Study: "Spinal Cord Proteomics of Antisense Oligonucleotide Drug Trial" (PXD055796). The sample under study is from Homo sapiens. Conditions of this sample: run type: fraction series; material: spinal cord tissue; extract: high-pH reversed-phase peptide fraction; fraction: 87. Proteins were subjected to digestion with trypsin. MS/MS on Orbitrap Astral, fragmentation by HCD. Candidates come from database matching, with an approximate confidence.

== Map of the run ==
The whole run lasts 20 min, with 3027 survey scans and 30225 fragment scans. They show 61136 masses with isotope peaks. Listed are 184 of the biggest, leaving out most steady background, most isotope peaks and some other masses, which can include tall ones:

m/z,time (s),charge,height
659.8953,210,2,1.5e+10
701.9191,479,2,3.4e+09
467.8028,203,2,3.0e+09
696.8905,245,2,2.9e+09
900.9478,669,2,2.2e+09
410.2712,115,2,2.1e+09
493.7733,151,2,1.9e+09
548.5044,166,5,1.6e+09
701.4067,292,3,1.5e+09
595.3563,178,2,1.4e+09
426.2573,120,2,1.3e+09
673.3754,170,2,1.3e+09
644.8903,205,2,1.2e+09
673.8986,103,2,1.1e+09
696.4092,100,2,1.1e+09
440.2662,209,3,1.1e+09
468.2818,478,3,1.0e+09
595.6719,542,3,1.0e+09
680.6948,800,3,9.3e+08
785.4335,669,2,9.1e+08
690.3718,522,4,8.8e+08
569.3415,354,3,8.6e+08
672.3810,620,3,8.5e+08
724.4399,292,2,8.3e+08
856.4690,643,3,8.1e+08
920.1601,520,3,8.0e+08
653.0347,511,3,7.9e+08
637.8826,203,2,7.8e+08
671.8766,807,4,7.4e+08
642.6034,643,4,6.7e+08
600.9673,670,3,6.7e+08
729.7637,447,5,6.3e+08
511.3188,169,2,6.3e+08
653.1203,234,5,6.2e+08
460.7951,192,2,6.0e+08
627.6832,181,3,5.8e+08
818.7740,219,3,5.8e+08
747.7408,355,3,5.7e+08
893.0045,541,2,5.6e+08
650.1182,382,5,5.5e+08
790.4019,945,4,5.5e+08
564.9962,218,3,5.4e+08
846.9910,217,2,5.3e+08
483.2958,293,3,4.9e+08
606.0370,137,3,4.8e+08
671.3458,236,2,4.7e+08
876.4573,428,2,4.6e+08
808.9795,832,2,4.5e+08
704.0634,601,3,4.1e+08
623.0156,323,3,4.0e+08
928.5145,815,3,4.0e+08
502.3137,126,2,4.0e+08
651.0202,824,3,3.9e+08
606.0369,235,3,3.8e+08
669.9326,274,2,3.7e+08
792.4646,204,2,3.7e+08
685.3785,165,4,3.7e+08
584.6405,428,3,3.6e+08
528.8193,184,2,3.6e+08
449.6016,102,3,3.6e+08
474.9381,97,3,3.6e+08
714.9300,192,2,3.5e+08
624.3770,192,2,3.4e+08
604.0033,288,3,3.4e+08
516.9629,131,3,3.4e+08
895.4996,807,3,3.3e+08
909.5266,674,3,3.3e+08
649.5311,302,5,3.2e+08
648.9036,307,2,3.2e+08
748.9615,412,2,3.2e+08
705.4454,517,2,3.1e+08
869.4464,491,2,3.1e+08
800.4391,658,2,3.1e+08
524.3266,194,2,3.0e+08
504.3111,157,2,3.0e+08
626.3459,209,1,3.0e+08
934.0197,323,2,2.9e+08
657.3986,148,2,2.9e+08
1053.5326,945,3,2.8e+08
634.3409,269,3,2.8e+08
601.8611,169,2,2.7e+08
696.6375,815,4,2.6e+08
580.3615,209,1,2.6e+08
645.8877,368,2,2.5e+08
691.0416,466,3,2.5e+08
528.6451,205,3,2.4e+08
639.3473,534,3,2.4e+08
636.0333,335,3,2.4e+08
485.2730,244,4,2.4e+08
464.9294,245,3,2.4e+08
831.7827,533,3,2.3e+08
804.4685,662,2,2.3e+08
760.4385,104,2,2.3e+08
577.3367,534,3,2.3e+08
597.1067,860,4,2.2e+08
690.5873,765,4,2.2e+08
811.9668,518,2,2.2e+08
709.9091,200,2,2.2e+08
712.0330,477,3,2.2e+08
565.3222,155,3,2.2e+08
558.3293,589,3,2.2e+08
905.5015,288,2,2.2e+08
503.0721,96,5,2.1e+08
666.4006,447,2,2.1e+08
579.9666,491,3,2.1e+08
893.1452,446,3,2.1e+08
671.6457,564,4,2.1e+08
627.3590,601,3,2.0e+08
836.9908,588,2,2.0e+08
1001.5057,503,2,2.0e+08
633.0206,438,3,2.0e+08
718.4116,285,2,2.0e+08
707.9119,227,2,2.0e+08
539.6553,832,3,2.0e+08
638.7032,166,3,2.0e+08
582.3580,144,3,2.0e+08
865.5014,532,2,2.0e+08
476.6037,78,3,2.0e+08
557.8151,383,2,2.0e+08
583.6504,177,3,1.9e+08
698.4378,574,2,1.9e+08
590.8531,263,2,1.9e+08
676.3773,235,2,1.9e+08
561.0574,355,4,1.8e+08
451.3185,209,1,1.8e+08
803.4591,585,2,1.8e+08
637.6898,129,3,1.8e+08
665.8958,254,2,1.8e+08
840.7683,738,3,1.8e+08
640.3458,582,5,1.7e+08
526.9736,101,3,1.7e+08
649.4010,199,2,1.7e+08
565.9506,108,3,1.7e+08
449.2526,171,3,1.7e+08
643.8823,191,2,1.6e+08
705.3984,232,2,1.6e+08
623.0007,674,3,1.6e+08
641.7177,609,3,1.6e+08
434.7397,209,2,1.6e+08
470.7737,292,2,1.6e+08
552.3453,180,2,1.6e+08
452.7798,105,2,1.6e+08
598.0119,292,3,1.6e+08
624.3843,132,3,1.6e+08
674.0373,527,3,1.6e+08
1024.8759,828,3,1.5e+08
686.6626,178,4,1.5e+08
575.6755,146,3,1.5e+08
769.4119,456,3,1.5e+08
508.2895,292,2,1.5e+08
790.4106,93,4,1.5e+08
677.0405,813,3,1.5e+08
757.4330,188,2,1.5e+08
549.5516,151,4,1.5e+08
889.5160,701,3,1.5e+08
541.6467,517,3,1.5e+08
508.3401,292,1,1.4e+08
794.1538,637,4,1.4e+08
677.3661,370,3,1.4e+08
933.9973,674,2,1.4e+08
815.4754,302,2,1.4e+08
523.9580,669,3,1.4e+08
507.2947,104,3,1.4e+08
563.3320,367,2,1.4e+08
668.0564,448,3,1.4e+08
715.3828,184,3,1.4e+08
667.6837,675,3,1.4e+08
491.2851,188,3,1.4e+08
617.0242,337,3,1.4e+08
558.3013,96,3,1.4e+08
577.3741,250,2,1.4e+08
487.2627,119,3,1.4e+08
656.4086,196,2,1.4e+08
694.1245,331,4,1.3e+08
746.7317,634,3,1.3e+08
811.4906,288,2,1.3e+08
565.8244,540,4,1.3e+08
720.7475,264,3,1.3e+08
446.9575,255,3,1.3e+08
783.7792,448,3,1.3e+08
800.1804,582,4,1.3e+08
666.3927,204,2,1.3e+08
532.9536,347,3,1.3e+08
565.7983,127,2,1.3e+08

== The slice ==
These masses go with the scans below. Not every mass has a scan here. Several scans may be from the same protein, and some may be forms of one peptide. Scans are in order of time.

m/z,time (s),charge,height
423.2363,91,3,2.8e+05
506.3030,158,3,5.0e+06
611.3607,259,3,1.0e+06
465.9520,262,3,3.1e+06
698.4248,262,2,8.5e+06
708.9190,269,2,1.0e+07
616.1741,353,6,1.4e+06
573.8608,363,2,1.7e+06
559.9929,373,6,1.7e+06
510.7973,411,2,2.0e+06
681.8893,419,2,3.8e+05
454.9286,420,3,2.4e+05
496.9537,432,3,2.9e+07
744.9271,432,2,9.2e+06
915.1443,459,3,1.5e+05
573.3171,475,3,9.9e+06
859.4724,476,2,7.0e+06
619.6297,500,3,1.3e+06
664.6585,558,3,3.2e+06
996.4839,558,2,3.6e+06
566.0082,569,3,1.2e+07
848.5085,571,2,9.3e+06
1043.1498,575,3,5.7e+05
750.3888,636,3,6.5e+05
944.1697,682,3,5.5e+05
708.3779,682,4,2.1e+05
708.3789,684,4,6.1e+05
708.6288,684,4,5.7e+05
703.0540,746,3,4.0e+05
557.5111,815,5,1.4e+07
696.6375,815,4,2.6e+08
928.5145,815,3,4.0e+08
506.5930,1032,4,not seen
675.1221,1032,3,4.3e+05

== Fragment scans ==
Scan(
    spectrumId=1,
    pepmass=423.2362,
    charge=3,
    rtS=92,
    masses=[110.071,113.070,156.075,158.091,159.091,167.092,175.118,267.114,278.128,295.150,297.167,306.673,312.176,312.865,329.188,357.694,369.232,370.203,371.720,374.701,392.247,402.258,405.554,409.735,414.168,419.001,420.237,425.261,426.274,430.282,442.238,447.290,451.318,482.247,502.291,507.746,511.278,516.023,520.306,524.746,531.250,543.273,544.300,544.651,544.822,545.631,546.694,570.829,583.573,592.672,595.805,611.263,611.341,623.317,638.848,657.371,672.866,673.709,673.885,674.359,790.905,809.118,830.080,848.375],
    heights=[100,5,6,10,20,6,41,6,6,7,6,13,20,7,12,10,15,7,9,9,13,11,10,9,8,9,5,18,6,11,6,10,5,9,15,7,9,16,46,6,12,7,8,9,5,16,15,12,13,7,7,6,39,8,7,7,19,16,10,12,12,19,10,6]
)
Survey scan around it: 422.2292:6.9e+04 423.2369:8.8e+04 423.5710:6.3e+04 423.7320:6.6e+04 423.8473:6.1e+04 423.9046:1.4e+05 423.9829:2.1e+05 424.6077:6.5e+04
Peptide matches:
* [TMTpro]-SQHWLHR	0.98
From: G-patch domain and KOW motifs-containing protein (GPKOW, Q92917)
Annotation:
immonium H: 110.071
b2: 520.306
y1: 175.118
y4: 611.341
y2: 312.176
immonium W: 159.091
y3: 425.261
b2-H2O: 502.291
b1: 392.247
b3 2+: 329.188
y1-NH3: 158.091
y5 2+: 374.701
b3: 657.371
y2-NH3: 295.150

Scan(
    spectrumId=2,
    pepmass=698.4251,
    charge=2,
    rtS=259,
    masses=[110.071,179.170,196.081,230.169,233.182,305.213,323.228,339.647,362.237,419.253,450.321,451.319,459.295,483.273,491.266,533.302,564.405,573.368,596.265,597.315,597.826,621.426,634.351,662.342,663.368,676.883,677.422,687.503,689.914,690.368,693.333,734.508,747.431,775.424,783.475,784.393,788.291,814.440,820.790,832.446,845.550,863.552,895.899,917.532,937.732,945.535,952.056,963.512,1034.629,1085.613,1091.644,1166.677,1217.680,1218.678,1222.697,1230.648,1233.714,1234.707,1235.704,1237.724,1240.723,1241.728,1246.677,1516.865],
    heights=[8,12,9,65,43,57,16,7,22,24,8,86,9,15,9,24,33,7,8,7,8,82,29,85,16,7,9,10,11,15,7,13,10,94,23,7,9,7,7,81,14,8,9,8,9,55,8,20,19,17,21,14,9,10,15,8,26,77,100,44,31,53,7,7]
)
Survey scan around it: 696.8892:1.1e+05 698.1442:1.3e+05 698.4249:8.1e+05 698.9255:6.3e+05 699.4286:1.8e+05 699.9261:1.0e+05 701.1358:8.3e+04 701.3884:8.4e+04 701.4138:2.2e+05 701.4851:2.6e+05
Peptide matches:
* [TMTpro]-GGNELGLK[TMTpro]	0.99
From: Leucine carboxyl methyltransferase 1 (LCMT1, Q9UIC8)
Annotation:
b5: 775.424
y1: 451.319
b4: 662.342
y3: 621.426
b6: 832.446
intact tag: 305.213
b7: 945.535
y2: 564.405
a4: 634.351
b2: 419.253
b3: 533.302
b1: 362.237
y7: 1034.629
y5-H2O: 845.550
y4: 734.508
precursor-NH3 2+: 689.914
a5: 747.431
a7: 917.532
y5: 863.552
b6-H2O: 814.440

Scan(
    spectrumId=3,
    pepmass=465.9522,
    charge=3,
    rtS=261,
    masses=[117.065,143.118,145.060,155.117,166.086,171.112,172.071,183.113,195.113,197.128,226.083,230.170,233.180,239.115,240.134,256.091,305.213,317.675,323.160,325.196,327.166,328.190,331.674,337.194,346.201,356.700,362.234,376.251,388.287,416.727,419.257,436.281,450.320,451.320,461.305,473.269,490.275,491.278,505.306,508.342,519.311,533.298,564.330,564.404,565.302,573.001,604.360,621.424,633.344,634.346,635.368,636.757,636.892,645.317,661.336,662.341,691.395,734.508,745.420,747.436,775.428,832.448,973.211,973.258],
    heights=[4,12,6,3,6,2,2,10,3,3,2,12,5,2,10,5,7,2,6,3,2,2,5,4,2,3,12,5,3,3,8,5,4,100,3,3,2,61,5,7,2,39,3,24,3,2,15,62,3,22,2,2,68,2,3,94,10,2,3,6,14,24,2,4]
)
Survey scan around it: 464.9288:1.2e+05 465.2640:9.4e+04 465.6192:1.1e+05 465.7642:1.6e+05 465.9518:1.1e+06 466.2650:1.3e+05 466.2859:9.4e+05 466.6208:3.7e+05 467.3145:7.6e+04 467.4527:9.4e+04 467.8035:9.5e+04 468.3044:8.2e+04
The same neutral mass as scan 2, at another charge and at about the same time. Recurring here: that scan's b3, b4, b5, b6, y1, y2, y3 and y4.
Peptide matches:
* [TMTpro]-GGNELGLK[TMTpro]	0.99
From: Leucine carboxyl methyltransferase 1 (LCMT1, Q9UIC8)
Annotation:
y1: 451.320
b4: 662.341
y3: 621.424
b3: 533.298
y2: 564.404
b6: 832.448
a4: 634.346
b5: 775.428
internal LG-CO: 143.118
b1: 362.234
b2: 419.257
intact tag: 305.213
a5: 747.436
a3: 505.306
internal LG: 171.112
internal GN: 172.071
b4-NH3: 645.317
y4: 734.508

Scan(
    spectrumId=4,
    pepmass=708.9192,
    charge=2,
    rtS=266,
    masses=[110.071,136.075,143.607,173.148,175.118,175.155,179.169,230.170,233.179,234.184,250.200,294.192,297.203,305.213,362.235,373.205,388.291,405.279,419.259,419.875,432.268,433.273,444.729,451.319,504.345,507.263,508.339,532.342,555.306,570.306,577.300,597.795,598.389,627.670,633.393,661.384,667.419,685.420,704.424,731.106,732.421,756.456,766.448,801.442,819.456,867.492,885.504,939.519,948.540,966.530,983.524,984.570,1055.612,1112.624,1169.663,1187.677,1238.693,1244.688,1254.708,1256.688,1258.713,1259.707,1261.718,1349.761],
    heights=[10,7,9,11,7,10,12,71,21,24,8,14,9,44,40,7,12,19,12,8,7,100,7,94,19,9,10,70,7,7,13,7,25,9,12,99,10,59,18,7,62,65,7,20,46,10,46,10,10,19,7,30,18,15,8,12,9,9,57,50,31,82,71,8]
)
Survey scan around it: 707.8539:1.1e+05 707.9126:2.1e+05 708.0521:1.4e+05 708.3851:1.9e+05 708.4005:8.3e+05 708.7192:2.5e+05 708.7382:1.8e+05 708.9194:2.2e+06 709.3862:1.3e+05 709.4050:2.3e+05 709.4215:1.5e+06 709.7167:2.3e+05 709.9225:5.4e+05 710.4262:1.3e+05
Peptide matches:
* [TMTpro]-GAVEASFK[TMTpro]	0.99
From: Pyruvate kinase PKM (PKM, P14618)
Annotation:
b2: 433.273
b4: 661.384
y1: 451.319
b3: 532.342
y4: 756.456
b5: 732.421
y3: 685.420
b6: 819.456
y5: 885.504
intact tag: 305.213
b1: 362.235
y6: 984.570
y2: 598.389
b6-H2O: 801.442
a3: 504.345
b7: 966.530
a2: 405.279
a5: 704.424
y7: 1055.612
a4: 633.393
y3-H2O: 667.419
y5-H2O: 867.492

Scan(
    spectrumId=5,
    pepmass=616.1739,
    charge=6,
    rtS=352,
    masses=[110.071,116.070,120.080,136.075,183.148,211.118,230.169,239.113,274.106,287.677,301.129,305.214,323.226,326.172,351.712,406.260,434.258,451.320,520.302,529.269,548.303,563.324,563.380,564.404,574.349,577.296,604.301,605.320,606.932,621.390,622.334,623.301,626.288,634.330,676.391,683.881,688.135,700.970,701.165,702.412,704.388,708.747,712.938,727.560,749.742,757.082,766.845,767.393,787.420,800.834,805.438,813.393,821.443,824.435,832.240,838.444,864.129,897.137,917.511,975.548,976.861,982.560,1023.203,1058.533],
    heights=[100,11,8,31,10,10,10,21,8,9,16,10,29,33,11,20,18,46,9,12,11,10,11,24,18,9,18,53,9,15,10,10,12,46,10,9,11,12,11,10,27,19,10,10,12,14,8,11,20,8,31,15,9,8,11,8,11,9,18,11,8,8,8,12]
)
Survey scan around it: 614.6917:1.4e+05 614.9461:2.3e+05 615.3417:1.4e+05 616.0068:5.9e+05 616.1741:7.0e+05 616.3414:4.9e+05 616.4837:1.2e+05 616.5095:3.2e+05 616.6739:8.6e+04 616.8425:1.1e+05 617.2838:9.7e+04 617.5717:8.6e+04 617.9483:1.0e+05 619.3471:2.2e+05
Peptide matches: none found

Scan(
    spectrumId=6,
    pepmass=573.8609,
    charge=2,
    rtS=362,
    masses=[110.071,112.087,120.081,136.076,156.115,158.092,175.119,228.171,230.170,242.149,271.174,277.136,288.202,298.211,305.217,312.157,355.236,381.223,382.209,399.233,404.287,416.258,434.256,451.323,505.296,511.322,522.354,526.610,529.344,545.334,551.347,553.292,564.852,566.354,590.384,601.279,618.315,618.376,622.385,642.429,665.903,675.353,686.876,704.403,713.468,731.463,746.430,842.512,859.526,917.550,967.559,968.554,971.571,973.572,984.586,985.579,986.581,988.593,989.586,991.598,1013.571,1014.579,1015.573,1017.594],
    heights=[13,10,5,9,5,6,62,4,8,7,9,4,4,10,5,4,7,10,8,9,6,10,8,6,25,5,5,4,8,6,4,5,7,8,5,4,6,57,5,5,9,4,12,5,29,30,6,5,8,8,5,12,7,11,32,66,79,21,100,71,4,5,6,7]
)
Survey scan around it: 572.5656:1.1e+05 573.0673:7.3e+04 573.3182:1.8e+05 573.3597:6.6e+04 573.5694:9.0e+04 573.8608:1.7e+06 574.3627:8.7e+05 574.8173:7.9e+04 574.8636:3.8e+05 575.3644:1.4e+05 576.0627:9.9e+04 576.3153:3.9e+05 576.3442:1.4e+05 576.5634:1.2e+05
Peptide matches:
* [TMTpro]-EALIQLR	0.85
From: Neutrophil cytosol factor 2 (NCF2, P19878) (or a close relative)
Annotation:
y1: 175.119
b3: 618.376
b4: 731.463
y6: 713.468
b2: 505.296
internal ALI: 298.211
immonium R-NH3: 112.087
y3: 416.258
y2-NH3: 271.174
y3-NH3: 399.233
b5: 859.526
b1: 434.256
y4: 529.344
precursor-H2O 2+: 564.852
internal LIQ: 355.236
y1-NH3: 158.092
a3: 590.384
y5: 642.429
y2: 288.202

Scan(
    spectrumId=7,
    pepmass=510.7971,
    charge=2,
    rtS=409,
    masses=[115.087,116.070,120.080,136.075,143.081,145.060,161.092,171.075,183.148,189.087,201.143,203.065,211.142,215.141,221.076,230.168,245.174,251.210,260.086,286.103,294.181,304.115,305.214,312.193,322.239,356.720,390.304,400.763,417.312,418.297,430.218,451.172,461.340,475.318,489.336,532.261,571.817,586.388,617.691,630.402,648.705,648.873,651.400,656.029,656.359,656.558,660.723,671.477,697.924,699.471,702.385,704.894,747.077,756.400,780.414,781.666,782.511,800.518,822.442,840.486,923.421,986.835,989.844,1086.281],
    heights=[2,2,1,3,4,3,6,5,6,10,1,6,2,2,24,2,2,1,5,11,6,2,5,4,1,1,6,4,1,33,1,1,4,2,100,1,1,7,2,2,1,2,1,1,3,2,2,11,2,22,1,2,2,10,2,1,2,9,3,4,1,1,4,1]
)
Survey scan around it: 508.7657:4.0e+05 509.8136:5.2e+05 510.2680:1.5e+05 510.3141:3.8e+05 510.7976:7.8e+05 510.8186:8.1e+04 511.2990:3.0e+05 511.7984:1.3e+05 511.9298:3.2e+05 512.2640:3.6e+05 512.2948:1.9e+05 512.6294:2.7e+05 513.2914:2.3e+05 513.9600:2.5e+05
Peptide matches:
* [TMTpro]-LAPITSD	0.95
From: Pyruvate kinase PKM (PKM, P14618)
Annotation:
b2: 489.336
b1: 418.297
y2: 221.076
b4: 699.471
a4: 671.477
internal TS: 189.087
b5: 800.518
b3: 586.388
internal PI-CO: 183.148
y2-H2O: 203.065
a1: 390.304
internal TS-CO: 161.092
internal PIT-H2O: 294.181
internal TS-H2O: 171.075
intact tag: 305.214
internal PIT: 312.193
a2: 461.340
internal PI: 211.142
internal IT: 215.141
b5-H2O: 782.511
y3-H2O: 304.115
y5: 532.261

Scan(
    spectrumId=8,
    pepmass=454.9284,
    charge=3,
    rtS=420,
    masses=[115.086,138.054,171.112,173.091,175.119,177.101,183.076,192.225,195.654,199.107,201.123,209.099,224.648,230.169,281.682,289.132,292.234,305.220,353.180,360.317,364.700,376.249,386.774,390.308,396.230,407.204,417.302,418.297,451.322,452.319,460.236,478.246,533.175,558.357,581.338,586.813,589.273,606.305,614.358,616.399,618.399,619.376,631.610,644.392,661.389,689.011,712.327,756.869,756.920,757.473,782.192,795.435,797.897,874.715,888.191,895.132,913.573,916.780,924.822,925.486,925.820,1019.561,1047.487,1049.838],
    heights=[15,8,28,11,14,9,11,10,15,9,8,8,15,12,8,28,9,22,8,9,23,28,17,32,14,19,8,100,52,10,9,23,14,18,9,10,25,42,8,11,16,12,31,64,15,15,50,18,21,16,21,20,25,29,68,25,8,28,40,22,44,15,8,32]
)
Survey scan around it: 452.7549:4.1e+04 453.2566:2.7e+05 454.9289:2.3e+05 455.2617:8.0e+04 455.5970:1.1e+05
Peptide matches:
* [TMTpro]-IPEIQATMR	0.99
From: Charged multivesicular body protein 3 (CHMP3, Q9Y3E7)
Annotation:
b1: 418.297
b3: 644.392
y5: 606.305
a1: 390.308
y2-NH3: 289.132
y5-NH3: 589.273
y4: 478.246
y3: 407.204
b4: 757.473
y1: 175.119
a3: 616.399
y4-H2O: 460.236

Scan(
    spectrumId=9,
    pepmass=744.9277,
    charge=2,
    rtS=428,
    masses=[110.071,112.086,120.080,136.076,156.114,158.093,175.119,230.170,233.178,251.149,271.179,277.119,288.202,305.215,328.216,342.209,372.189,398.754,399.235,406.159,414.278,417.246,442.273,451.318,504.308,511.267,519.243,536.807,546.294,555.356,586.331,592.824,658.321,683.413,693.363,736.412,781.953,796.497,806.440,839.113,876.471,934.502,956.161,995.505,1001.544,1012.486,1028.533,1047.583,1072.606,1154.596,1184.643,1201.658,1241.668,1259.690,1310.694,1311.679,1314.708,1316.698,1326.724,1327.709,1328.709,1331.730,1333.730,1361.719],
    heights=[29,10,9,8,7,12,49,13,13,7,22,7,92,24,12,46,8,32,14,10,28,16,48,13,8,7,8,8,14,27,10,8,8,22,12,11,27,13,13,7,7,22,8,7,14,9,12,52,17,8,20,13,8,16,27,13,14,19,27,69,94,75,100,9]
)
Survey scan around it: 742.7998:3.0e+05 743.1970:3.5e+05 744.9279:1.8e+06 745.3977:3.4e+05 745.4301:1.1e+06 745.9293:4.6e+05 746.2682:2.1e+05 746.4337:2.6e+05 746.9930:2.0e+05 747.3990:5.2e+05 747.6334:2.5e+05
Peptide matches:
* [TMTpro]-HLQLFEELR	0.99
From: Pyruvate kinase PKM (PKM, P14618)
Annotation:
y2: 288.202
y8: 1047.583
y1: 175.119
b1: 442.273
b4 2+: 398.754
immonium H: 110.071
a1: 414.278
b2: 555.356
intact tag: 305.215
b3: 683.413
y7: 934.502
y2-NH3: 271.179
b7-NH3: 1184.643
b6: 1072.606
y3: 417.246
y4: 546.294
y3-H2O: 399.235
b4: 796.497
b7: 1201.658
y6: 806.440
y5: 693.363
y1-NH3: 158.093
precursor-NH3 2+: 736.412
internal FEE: 406.159
immonium R-NH3: 112.086
immonium F: 120.080
b6 2+: 536.807
b7-NH3 2+: 592.824
internal LFEE: 519.243
internal FE: 277.119

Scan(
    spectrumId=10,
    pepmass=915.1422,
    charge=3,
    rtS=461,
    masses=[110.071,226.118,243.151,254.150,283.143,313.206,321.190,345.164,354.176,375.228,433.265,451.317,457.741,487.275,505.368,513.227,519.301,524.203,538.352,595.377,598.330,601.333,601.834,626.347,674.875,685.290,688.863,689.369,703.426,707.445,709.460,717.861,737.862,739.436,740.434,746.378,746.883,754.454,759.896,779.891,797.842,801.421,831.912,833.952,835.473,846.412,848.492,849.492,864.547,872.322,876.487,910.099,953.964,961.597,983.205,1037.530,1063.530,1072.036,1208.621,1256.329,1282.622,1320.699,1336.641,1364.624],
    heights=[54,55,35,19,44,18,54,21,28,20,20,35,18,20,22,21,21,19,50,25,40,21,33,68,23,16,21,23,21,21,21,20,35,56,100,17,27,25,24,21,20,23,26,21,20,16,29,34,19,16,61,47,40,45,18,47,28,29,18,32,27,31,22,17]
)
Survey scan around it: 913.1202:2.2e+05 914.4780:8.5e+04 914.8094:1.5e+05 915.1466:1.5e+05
Peptide matches:
* [TMTpro]-SAYLHPQQFDC[Carbamidomethyl]EPGVLGSK[TMTpro] at M+2	0.90
From: Tripartite motif-containing protein 26 (TRIM26, Q12899)
Annotation:
b4 isotope: 740.434
b3: 626.347
b5: 876.487
b4: 739.436
immonium H: 110.071
y2: 538.352
y7: 961.597
b10-NH3 2+: 737.862
y1: 451.317
a5 isotope: 849.492
a5: 848.492
internal PQQ: 354.176
b10 2+ isotope: 746.883
y3: 595.377
b9 2+ isotope: 689.369
b9 2+: 688.863
b6 2+: 487.275
internal PGV: 254.150
y6: 864.547
b10 2+: 746.378

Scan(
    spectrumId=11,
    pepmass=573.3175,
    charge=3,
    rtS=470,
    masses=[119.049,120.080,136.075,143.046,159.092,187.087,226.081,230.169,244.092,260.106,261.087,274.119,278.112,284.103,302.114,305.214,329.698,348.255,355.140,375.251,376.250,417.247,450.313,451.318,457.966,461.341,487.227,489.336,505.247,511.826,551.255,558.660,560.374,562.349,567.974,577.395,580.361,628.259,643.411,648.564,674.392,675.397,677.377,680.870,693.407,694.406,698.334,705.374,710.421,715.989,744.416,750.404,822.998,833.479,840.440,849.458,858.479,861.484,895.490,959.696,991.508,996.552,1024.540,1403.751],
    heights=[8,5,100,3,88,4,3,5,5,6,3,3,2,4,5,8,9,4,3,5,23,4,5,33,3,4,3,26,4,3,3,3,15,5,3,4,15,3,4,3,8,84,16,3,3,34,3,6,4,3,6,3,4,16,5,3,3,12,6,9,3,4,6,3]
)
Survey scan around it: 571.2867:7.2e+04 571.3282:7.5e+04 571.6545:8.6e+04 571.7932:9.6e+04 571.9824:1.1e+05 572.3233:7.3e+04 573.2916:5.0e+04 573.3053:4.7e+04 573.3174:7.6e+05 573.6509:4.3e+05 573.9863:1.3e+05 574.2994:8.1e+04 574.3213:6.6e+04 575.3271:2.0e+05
Peptide matches:
* [TMTpro]-AIADWYNEK[TMTpro]	0.99
From: RNA-binding protein RO60 (RO60, P10155)
Annotation:
immonium Y: 136.075
immonium W: 159.092
b4: 675.397
y3: 694.406
y1: 451.318
b2: 489.336
b1: 376.250
a5: 833.479
y3-NH3: 677.377
b3: 560.374
y2: 580.361
b5: 861.484
intact tag: 305.214
b6: 1024.540
y4-NH3: 840.440
internal NE: 244.092
y2-H2O: 562.349
internal DW: 302.114
a6: 996.552
a2: 461.341
a1: 348.255
internal NE-H2O: 226.081
internal DW-CO: 274.119
internal YN: 278.112

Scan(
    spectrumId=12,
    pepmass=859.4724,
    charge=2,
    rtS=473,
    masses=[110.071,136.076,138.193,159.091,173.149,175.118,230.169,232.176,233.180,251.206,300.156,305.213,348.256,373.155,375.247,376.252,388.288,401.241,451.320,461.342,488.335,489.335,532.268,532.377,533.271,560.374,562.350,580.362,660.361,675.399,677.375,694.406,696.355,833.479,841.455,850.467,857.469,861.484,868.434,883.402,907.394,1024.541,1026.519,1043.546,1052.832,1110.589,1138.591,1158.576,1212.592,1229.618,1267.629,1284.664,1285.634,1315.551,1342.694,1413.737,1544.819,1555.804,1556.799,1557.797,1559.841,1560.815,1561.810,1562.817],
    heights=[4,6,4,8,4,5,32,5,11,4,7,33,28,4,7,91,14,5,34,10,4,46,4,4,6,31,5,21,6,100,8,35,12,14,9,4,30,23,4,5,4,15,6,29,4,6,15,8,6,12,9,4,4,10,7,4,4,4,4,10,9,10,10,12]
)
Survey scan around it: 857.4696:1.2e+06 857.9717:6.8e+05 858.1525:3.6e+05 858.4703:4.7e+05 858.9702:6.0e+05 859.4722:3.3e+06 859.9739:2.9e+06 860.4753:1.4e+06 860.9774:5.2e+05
Same neutral mass as scan 11, in a different charge state and at about the same time. The peaks in common include that scan's b2, b3, b4, b5, b6, y1, y2 and y3.
Peptide matches:
* [TMTpro]-AIADWYNEK[TMTpro]	0.99
From: RNA-binding protein RO60 (RO60, P10155)
Annotation:
b4: 675.399
b1: 376.252
b2: 489.335
y3: 694.406
y1: 451.320
intact tag: 305.213
b3: 560.374
y4: 857.469
y5: 1043.546
a1: 348.256
b5: 861.484
y2: 580.362
b6: 1024.541
b7: 1138.591
a5: 833.479
y7: 1229.618
a2: 461.342
b8: 1267.629
immonium W: 159.091
y3-NH3: 677.375
y6: 1158.576
y8: 1342.694
internal IAD: 300.156
y7-NH3: 1212.592
immonium Y: 136.076
a7: 1110.589
y5-NH3: 1026.519
y2-H2O: 562.350
precursor-H2O 2+: 850.467
a3: 532.377

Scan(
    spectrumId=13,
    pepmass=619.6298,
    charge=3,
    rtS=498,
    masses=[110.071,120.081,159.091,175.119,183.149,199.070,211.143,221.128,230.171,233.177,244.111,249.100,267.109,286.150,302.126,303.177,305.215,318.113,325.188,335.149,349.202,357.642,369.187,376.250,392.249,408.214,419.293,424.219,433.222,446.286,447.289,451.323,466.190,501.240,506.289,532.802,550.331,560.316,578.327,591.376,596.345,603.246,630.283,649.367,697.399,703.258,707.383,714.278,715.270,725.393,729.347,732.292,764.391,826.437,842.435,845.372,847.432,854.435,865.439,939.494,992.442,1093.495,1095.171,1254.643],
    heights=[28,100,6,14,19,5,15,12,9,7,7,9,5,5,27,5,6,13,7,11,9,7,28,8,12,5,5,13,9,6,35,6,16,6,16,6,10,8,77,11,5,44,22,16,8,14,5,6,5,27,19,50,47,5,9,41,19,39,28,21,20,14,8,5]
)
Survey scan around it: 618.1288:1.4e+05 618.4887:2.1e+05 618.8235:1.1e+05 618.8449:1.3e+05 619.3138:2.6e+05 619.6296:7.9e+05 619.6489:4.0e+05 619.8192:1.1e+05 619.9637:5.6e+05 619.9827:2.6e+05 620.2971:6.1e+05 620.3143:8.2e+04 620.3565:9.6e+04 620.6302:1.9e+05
Peptide matches:
* [TMTpro]-AAMADTFLEHMC[Carbamidomethyl]R	0.99
From: Pyruvate kinase PKM (PKM, P14618)
Annotation:
immonium F: 120.081
b3: 578.327
y5: 732.292
b5: 764.391
y4: 603.246
y6: 845.372
b2: 447.289
b6: 865.439
immonium H: 110.071
y4 2+: 302.126
y7: 992.442
b6-H2O: 847.432
b4: 649.367
y3: 466.190
y8: 1093.495
y1: 175.119
internal MAD: 318.113
y2: 335.149
a3: 550.331
b1: 376.250
b3-H2O: 560.316
y5-H2O 2+: 357.642
y5-H2O: 714.278
intact tag: 305.215
y5-NH3: 715.270
b9: 1254.643
internal EH: 267.109
a2: 419.293

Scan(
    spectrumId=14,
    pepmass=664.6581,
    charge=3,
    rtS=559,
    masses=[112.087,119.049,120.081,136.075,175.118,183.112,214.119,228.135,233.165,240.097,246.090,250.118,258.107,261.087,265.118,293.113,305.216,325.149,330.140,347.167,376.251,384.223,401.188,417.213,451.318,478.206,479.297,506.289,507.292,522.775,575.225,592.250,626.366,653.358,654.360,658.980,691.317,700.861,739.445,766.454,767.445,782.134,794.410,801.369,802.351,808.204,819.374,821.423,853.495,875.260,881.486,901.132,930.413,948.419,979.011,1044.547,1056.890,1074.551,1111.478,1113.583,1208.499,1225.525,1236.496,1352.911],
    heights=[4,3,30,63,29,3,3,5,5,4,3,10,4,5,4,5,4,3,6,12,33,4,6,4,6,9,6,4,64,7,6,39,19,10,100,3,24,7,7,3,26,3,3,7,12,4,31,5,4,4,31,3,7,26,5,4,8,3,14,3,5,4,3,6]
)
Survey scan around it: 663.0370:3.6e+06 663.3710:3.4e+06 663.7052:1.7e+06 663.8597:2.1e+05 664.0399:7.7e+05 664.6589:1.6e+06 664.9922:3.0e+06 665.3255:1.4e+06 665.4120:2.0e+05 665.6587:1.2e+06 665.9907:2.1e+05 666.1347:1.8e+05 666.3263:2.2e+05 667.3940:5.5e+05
Peptide matches:
* [TMTpro]-AMFINYEQVNMGDR	0.99
From: Leucine carboxyl methyltransferase 1 (LCMT1, Q9UIC8)
Annotation:
b3: 654.360
b2: 507.292
immonium Y: 136.075
y5: 592.250
b1: 376.251
b5: 881.486
y7: 819.374
immonium F: 120.081
y1: 175.118
y8: 948.419
b4: 767.445
y6: 691.317
a3: 626.366
y9: 1111.478
y7-NH3: 802.351
y3: 347.167
y4: 478.206
a4: 739.445
y8-H2O: 930.413
y7-H2O: 801.369
y3-NH3: 330.140
y7-H2O 2+: 401.188
y5-NH3: 575.225
a2: 479.297
internal IN: 228.135
internal YE: 293.113
y10-NH3: 1208.499
b6: 1044.547
y10: 1225.525
internal EQ-H2O: 240.097
intact tag: 305.216
internal EQ: 258.107
immonium R-NH3: 112.087
internal YE-CO: 265.118
a5: 853.495
precursor-NH3 3+: 658.980
internal NM: 246.090
internal VN: 214.119

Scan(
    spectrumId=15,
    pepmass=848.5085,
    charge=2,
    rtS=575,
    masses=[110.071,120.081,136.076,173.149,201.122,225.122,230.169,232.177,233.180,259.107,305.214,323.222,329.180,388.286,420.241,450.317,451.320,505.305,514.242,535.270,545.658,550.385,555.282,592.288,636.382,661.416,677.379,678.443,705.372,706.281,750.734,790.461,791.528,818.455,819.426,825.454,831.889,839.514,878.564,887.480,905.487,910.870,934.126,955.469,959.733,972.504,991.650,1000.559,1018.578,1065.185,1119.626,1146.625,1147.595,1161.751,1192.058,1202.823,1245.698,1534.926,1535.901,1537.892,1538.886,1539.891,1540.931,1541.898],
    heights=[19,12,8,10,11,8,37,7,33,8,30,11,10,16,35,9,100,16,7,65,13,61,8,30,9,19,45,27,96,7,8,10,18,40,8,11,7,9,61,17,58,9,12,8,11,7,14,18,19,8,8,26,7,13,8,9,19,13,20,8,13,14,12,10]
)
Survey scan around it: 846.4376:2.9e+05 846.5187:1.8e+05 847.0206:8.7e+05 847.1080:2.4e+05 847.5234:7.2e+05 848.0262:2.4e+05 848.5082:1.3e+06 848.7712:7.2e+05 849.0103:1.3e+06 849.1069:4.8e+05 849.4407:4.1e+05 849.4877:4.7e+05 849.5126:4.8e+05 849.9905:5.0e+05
Peptide matches:
* [TMTpro]-DDGLISLQVK[TMTpro]	0.99
From: Pyruvate kinase PKM (PKM, P14618)
Annotation:
y1: 451.320
b4: 705.372
b2: 535.270
y2: 550.385
y5: 878.564
b6: 905.487
a4: 677.379
b5: 818.455
b1: 420.241
b3: 592.288
intact tag: 305.214
y3: 678.443
b8: 1146.625
y3-NH3: 661.416
b9: 1245.698
b7: 1018.578
y4: 791.528
b7-H2O: 1000.559
b6-H2O: 887.480
y6: 991.650
y8: 1161.751
internal IS: 201.122
a5: 790.461
internal SLQ: 329.180
precursor-H2O 2+: 839.514

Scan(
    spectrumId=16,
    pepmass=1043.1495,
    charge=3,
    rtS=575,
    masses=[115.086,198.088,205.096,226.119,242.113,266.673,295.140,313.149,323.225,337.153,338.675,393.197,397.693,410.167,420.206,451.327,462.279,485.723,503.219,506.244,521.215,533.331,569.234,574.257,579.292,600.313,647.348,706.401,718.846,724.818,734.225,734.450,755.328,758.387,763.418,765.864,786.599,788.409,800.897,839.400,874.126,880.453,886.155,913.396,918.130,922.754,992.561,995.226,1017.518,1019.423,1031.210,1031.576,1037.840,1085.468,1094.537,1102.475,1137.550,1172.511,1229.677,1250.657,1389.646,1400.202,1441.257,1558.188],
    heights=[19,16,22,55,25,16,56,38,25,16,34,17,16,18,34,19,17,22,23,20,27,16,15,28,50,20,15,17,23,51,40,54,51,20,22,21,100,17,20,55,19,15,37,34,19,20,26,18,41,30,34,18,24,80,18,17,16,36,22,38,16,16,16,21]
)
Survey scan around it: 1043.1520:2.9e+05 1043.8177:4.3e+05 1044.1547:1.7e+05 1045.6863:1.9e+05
Peptide matches:
* [TMTpro]-C[Carbamidomethyl]NPYMDSPQSIGFQATISAPHMHAY	0.90
From: Protein-L-isoaspartate(D-aspartate) O-methyltransferase (PCMT1, P22061)
Annotation:
b6: 1085.468
b4: 839.400
y6: 755.328
b2: 579.292
b7: 1172.511
y8: 913.396
y4: 521.215
y14 2+: 765.864

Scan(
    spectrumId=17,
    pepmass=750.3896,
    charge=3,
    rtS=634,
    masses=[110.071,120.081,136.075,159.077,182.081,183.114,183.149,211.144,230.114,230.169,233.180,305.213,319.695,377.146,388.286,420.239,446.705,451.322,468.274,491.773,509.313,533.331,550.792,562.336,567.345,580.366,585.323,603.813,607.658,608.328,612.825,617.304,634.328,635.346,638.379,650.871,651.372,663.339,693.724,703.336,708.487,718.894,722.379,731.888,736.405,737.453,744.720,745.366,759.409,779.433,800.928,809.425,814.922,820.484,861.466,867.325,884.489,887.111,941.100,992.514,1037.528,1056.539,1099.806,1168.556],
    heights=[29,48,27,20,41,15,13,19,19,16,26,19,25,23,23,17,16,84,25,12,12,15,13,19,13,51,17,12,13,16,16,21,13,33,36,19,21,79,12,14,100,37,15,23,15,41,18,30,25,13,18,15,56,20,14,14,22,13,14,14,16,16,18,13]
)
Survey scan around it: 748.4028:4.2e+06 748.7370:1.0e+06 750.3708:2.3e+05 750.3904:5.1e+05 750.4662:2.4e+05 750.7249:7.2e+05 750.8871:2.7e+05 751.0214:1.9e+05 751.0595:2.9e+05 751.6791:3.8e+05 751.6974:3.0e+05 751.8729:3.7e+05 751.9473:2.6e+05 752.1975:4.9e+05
Peptide matches:
* [TMTpro]-YVAVM[Oxidation]PPHIGDQPLTGAY	0.85
From: Flavin reductase (NADPH) (BLVRB, P30043)
Annotation:
b12 2+: 814.922
y1: 182.081
b4: 737.453
b3: 638.379
immonium H: 110.071
immonium Y: 136.075
b1: 468.274
b5: 884.489
internal PPHIGD: 617.304
b5-CH4SO: 820.484
intact tag: 305.213
internal TGA: 230.114
precursor-NH3 3+: 744.720
b8 2+: 608.328
b2: 567.345

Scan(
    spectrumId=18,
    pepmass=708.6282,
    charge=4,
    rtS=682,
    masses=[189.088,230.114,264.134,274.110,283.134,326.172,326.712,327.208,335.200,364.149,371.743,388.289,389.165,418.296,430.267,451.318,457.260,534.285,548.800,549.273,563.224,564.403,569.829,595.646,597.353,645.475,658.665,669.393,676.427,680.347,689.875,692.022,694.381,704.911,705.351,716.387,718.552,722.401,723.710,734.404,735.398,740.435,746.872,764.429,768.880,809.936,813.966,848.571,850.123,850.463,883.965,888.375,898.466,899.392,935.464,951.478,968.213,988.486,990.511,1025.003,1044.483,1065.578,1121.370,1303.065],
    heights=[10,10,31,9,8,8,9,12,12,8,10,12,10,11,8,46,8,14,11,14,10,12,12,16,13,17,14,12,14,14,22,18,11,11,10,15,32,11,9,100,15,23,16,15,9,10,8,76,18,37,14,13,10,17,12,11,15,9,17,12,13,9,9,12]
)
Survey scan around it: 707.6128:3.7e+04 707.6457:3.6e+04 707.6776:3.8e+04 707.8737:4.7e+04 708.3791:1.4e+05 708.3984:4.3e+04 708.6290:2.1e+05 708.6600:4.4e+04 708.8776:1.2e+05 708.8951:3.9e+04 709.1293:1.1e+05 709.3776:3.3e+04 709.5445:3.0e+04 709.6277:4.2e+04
Peptide matches:
* [TMTpro]-NDLSPTTVMSEGARN[Deamidated]IVAAM[Oxidation]K[TMTpro] at M+1	0.60
From: Flavin reductase (NADPH) (BLVRB, P30043), if the peptide is right
Annotation:
b4: 734.404
y1: 451.318
y4: 740.435
b4-H2O: 716.387
b2: 534.285
y3: 669.393
y3 2+: 335.200

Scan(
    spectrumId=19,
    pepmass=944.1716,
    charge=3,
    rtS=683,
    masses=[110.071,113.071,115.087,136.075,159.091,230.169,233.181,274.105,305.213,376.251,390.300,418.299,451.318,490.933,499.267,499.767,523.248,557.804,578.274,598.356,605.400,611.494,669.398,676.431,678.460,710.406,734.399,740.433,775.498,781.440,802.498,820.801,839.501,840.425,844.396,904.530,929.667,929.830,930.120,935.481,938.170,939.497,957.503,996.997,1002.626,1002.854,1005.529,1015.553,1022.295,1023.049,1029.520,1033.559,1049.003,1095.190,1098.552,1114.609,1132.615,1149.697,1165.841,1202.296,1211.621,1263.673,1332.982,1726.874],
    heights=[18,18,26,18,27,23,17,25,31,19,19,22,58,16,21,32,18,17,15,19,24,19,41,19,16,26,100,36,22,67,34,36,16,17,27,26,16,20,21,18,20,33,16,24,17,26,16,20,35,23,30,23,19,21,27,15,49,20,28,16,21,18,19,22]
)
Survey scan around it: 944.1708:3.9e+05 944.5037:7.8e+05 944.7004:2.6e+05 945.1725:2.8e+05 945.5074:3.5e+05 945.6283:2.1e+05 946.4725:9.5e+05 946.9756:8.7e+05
Peptide matches:
* [TMTpro]-NDLSPTTVMSEGARNIVAAM[Oxidation]K[TMTpro] at M+1	0.85
From: Flavin reductase (NADPH) (BLVRB, P30043)
Annotation:
b4: 734.399
y1: 451.318
b8: 1132.615
y3: 669.398
y4: 740.433
intact tag: 305.213
internal SEG: 274.105
y3-CH4SO: 605.400
b7: 1033.559
y5-CH4SO: 775.498
precursor-NH3 3+: 938.170
b7-H2O: 1015.553
y2: 598.356
y4-CH4SO: 676.431
b9: 1263.673
y7-CH4SO: 1002.626
y5: 839.501
b8-H2O: 1114.609

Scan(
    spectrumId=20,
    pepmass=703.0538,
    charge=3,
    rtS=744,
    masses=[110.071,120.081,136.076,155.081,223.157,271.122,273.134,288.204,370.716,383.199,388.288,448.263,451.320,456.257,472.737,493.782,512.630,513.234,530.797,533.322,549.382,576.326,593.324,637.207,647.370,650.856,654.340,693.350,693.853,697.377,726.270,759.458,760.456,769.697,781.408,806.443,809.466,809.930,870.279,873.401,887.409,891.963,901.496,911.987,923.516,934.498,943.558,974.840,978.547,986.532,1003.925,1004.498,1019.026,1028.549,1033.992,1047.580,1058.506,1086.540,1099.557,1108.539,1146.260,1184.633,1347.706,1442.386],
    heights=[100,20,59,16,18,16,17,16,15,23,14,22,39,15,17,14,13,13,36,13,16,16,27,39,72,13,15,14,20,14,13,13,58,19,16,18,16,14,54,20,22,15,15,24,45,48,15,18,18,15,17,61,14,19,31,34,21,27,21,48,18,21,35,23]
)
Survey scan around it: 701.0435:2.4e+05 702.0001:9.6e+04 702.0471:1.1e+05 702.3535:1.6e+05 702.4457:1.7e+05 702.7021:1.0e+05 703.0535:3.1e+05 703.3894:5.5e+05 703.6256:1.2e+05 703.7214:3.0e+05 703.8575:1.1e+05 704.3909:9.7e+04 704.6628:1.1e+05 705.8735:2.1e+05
Against scan 9, the neutral mass is about 618.30 Da heavier. Recurring here: scan 9's y2, y5, y6, y7 and y8.
Peptide matches:
* [TMTpro]-AEAAIYHLQLFEELR	0.99
From: Pyruvate kinase PKM (PKM, P14618)
Annotation:
immonium H: 110.071
b4: 647.370
immonium Y: 136.076
b5: 760.456
y7: 934.498
b6: 923.516
b7 2+: 530.797
y10: 1347.706
y8: 1047.580
y9: 1184.633
immonium F: 120.081
y6: 806.443
y2: 288.204
b3: 576.326
precursor-NH3 3+: 697.377
y5: 693.350

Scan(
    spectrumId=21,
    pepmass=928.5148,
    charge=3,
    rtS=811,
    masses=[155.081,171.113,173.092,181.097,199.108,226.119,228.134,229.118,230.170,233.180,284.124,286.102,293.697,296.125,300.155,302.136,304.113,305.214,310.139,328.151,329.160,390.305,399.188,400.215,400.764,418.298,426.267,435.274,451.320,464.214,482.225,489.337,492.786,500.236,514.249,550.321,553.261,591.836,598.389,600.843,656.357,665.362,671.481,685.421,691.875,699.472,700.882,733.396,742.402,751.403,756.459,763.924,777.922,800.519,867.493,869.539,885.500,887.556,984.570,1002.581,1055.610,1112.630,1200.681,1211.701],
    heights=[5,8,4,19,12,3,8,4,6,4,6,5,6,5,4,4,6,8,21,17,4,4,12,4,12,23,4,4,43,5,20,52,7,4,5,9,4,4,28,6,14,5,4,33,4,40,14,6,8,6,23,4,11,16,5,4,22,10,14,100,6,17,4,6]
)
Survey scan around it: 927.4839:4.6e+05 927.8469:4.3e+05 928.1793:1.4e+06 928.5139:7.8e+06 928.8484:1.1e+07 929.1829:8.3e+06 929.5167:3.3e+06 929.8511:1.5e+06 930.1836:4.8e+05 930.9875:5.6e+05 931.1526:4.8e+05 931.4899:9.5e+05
Relative to scan 4, this peptide measures about 1366.70 Da heavier. Recurring here: that scan's y1, y2, y3, y4, y5, y6 and y7.
Peptide matches:
* [TMTpro]-LAPITSDPTEATAVGAVEASFK[TMTpro]	0.99
From: Pyruvate kinase PKM (PKM, P14618)
Annotation:
b7: 1002.581
b2: 489.337
y1: 451.320
b4: 699.472
y3: 685.421
y2: 598.389
b1: 418.298
y4: 756.459
y5: 885.500
internal PTE-H2O: 310.139
internal PT-H2O: 181.097
internal PTE: 328.151
y8: 1112.630
b5: 800.519
y6: 984.570
internal PTEA: 399.188
internal PT: 199.108
b6: 887.556
intact tag: 305.214
internal AV: 171.113
internal AVG: 228.134
y6 2+: 492.786
internal TEA-H2O: 284.124
y9: 1211.701
internal TSD: 304.113
y7: 1055.610
internal TSD-H2O: 286.102
y5-H2O: 867.493
internal AT-H2O: 155.081
internal PITSD: 514.249
internal VE: 229.118
a4: 671.481
internal PTEAT: 500.236
internal AT: 173.092
internal AVE: 300.155
b9: 1200.681
internal TEA: 302.136
b6-H2O: 869.539
a1: 390.305

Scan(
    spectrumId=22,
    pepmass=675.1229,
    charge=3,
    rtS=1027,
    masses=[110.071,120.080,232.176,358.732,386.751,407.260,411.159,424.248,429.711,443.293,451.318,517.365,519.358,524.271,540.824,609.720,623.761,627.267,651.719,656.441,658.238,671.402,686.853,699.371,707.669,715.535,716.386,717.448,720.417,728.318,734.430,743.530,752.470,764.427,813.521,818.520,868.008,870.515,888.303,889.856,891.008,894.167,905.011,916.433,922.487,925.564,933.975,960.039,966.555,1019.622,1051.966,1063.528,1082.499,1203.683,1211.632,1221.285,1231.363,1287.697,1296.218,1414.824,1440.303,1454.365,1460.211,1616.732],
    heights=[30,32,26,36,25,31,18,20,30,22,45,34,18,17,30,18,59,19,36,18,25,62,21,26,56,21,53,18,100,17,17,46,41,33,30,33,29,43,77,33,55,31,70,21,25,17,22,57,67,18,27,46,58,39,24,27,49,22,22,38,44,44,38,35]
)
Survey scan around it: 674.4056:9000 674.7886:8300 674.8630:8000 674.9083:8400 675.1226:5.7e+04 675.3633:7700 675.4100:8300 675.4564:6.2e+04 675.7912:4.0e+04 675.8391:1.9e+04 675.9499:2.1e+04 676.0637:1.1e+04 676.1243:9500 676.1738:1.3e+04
Peptide matches:
* [TMTpro]-VLLLLLLQPPPAK[TMTpro]	0.90
From: 40-kDa huntingtin-associated protein (F8A1, P23610)
Annotation:
b4: 743.530
y1: 451.318
y4 2+: 358.732
b2: 517.365
y5 2+: 407.260
a4: 715.535

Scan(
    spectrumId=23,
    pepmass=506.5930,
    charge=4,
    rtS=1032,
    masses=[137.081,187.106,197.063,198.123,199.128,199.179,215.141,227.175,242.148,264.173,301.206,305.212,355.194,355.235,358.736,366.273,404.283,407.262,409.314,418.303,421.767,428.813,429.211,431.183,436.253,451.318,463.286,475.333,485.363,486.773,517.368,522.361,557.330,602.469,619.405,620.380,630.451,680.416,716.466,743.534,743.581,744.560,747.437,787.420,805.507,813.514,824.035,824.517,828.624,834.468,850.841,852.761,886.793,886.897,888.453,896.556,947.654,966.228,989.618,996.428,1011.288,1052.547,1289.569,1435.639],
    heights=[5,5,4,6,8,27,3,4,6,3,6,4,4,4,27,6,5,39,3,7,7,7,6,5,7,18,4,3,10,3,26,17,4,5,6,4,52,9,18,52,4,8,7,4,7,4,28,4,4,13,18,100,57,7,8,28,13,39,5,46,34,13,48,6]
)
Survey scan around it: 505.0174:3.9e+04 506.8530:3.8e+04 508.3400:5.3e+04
Same neutral mass as scan 22, at another charge and at about the same time. The peaks in common include scan 22's b2, b4, y1, y4 2+ and y5 2+.
Peptide matches:
* [TMTpro]-VLLLLLLQPPPAK[TMTpro]	0.99
From: 40-kDa huntingtin-associated protein (F8A1, P23610)
Annotation:
b4: 743.534
b3: 630.451
y5 2+: 407.262
y4 2+: 358.736
b2: 517.368
y4: 716.466
y1: 451.318
y2: 522.361
internal LQPP: 436.253
y3: 619.405
b1: 404.283
internal LLQ: 355.235
y5: 813.514
intact tag: 305.212

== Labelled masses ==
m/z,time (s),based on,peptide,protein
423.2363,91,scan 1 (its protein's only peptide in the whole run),[TMTpro]-SQHWLHR,GPKOW (rests on one peptide)
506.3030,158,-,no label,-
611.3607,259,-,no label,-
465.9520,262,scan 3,[TMTpro]-GGNELGLK[TMTpro],LCMT1
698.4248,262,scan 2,[TMTpro]-GGNELGLK[TMTpro],LCMT1
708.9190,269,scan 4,[TMTpro]-GAVEASFK[TMTpro],PKM
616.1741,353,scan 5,no label,-
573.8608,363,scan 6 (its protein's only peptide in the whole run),[TMTpro]-EALIQLR,NCF2 (or a close relative) (rests on one peptide)
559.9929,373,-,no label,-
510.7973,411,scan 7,[TMTpro]-LAPITSD,PKM
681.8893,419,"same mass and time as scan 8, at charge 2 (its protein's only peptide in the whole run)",[TMTpro]-IPEIQATMR,CHMP3 (rests on one peptide)
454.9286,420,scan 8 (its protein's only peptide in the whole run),[TMTpro]-IPEIQATMR,CHMP3 (rests on one peptide)
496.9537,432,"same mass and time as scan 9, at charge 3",[TMTpro]-HLQLFEELR,PKM
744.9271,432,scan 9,[TMTpro]-HLQLFEELR,PKM
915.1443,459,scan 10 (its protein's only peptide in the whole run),[TMTpro]-SAYLHPQQFDC[Carbamidomethyl]EPGVLGSK[TMTpro] at M+2,TRIM26 (rests on one peptide)
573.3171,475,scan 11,[TMTpro]-AIADWYNEK[TMTpro],RO60
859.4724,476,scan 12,[TMTpro]-AIADWYNEK[TMTpro],RO60
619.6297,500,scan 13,[TMTpro]-AAMADTFLEHMC[Carbamidomethyl]R,PKM
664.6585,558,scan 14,[TMTpro]-AMFINYEQVNMGDR,LCMT1
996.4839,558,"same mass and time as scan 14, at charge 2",[TMTpro]-AMFINYEQVNMGDR,LCMT1
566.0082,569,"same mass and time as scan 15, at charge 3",[TMTpro]-DDGLISLQVK[TMTpro],PKM
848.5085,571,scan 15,[TMTpro]-DDGLISLQVK[TMTpro],PKM
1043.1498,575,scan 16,[TMTpro]-C[Carbamidomethyl]NPYMDSPQSIGFQATISAPHMHAY,PCMT1
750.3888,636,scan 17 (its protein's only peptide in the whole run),[TMTpro]-YVAVM[Oxidation]PPHIGDQPLTGAY,BLVRB (rests on one peptide)
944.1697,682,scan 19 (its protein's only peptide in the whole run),[TMTpro]-NDLSPTTVMSEGARNIVAAM[Oxidation]K[TMTpro] at M+1,BLVRB (rests on one peptide)
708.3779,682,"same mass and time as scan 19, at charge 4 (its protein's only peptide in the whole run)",[TMTpro]-NDLSPTTVMSEGARNIVAAM[Oxidation]K[TMTpro] at M+1,BLVRB (rests on one peptide)
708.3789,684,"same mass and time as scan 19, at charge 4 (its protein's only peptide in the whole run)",[TMTpro]-NDLSPTTVMSEGARNIVAAM[Oxidation]K[TMTpro] at M+1,BLVRB (rests on one peptide)
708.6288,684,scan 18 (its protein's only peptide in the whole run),[TMTpro]-NDLSPTTVMSEGARN[Deamidated]IVAAM[Oxidation]K[TMTpro] at M+1 (uncertain),"BLVRB, if the peptide is right (rests on one peptide)"
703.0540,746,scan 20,[TMTpro]-AEAAIYHLQLFEELR,PKM
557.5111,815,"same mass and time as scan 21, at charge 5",[TMTpro]-LAPITSDPTEATAVGAVEASFK[TMTpro],PKM
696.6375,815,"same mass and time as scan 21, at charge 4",[TMTpro]-LAPITSDPTEATAVGAVEASFK[TMTpro],PKM
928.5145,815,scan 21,[TMTpro]-LAPITSDPTEATAVGAVEASFK[TMTpro],PKM
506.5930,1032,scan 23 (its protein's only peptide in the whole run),[TMTpro]-VLLLLLLQPPPAK[TMTpro],F8A1 (rests on one peptide)
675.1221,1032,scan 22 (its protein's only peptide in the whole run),[TMTpro]-VLLLLLLQPPPAK[TMTpro],F8A1 (rests on one peptide)

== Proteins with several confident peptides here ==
- Scans 2, 3 and 14: 2 peptides of Leucine carboxyl methyltransferase 1 (LCMT1, Q9UIC8). These scans cover residues 223-236 and 323-330 of its 334 residues.
- Scans 4, 7, 9, 13, 15, 20 and 21: 7 peptides of Pyruvate kinase PKM (PKM, P14618). These scans cover residues 20-32, 177-186, 385-399 and 401-422 of its 531 residues.
- Scans 17 and 19: 2 peptides of Flavin reductase (NADPH) (BLVRB, P30043). These scans cover residues 79-99 and 146-163 of its 206 residues. Scan 18 may belong here too.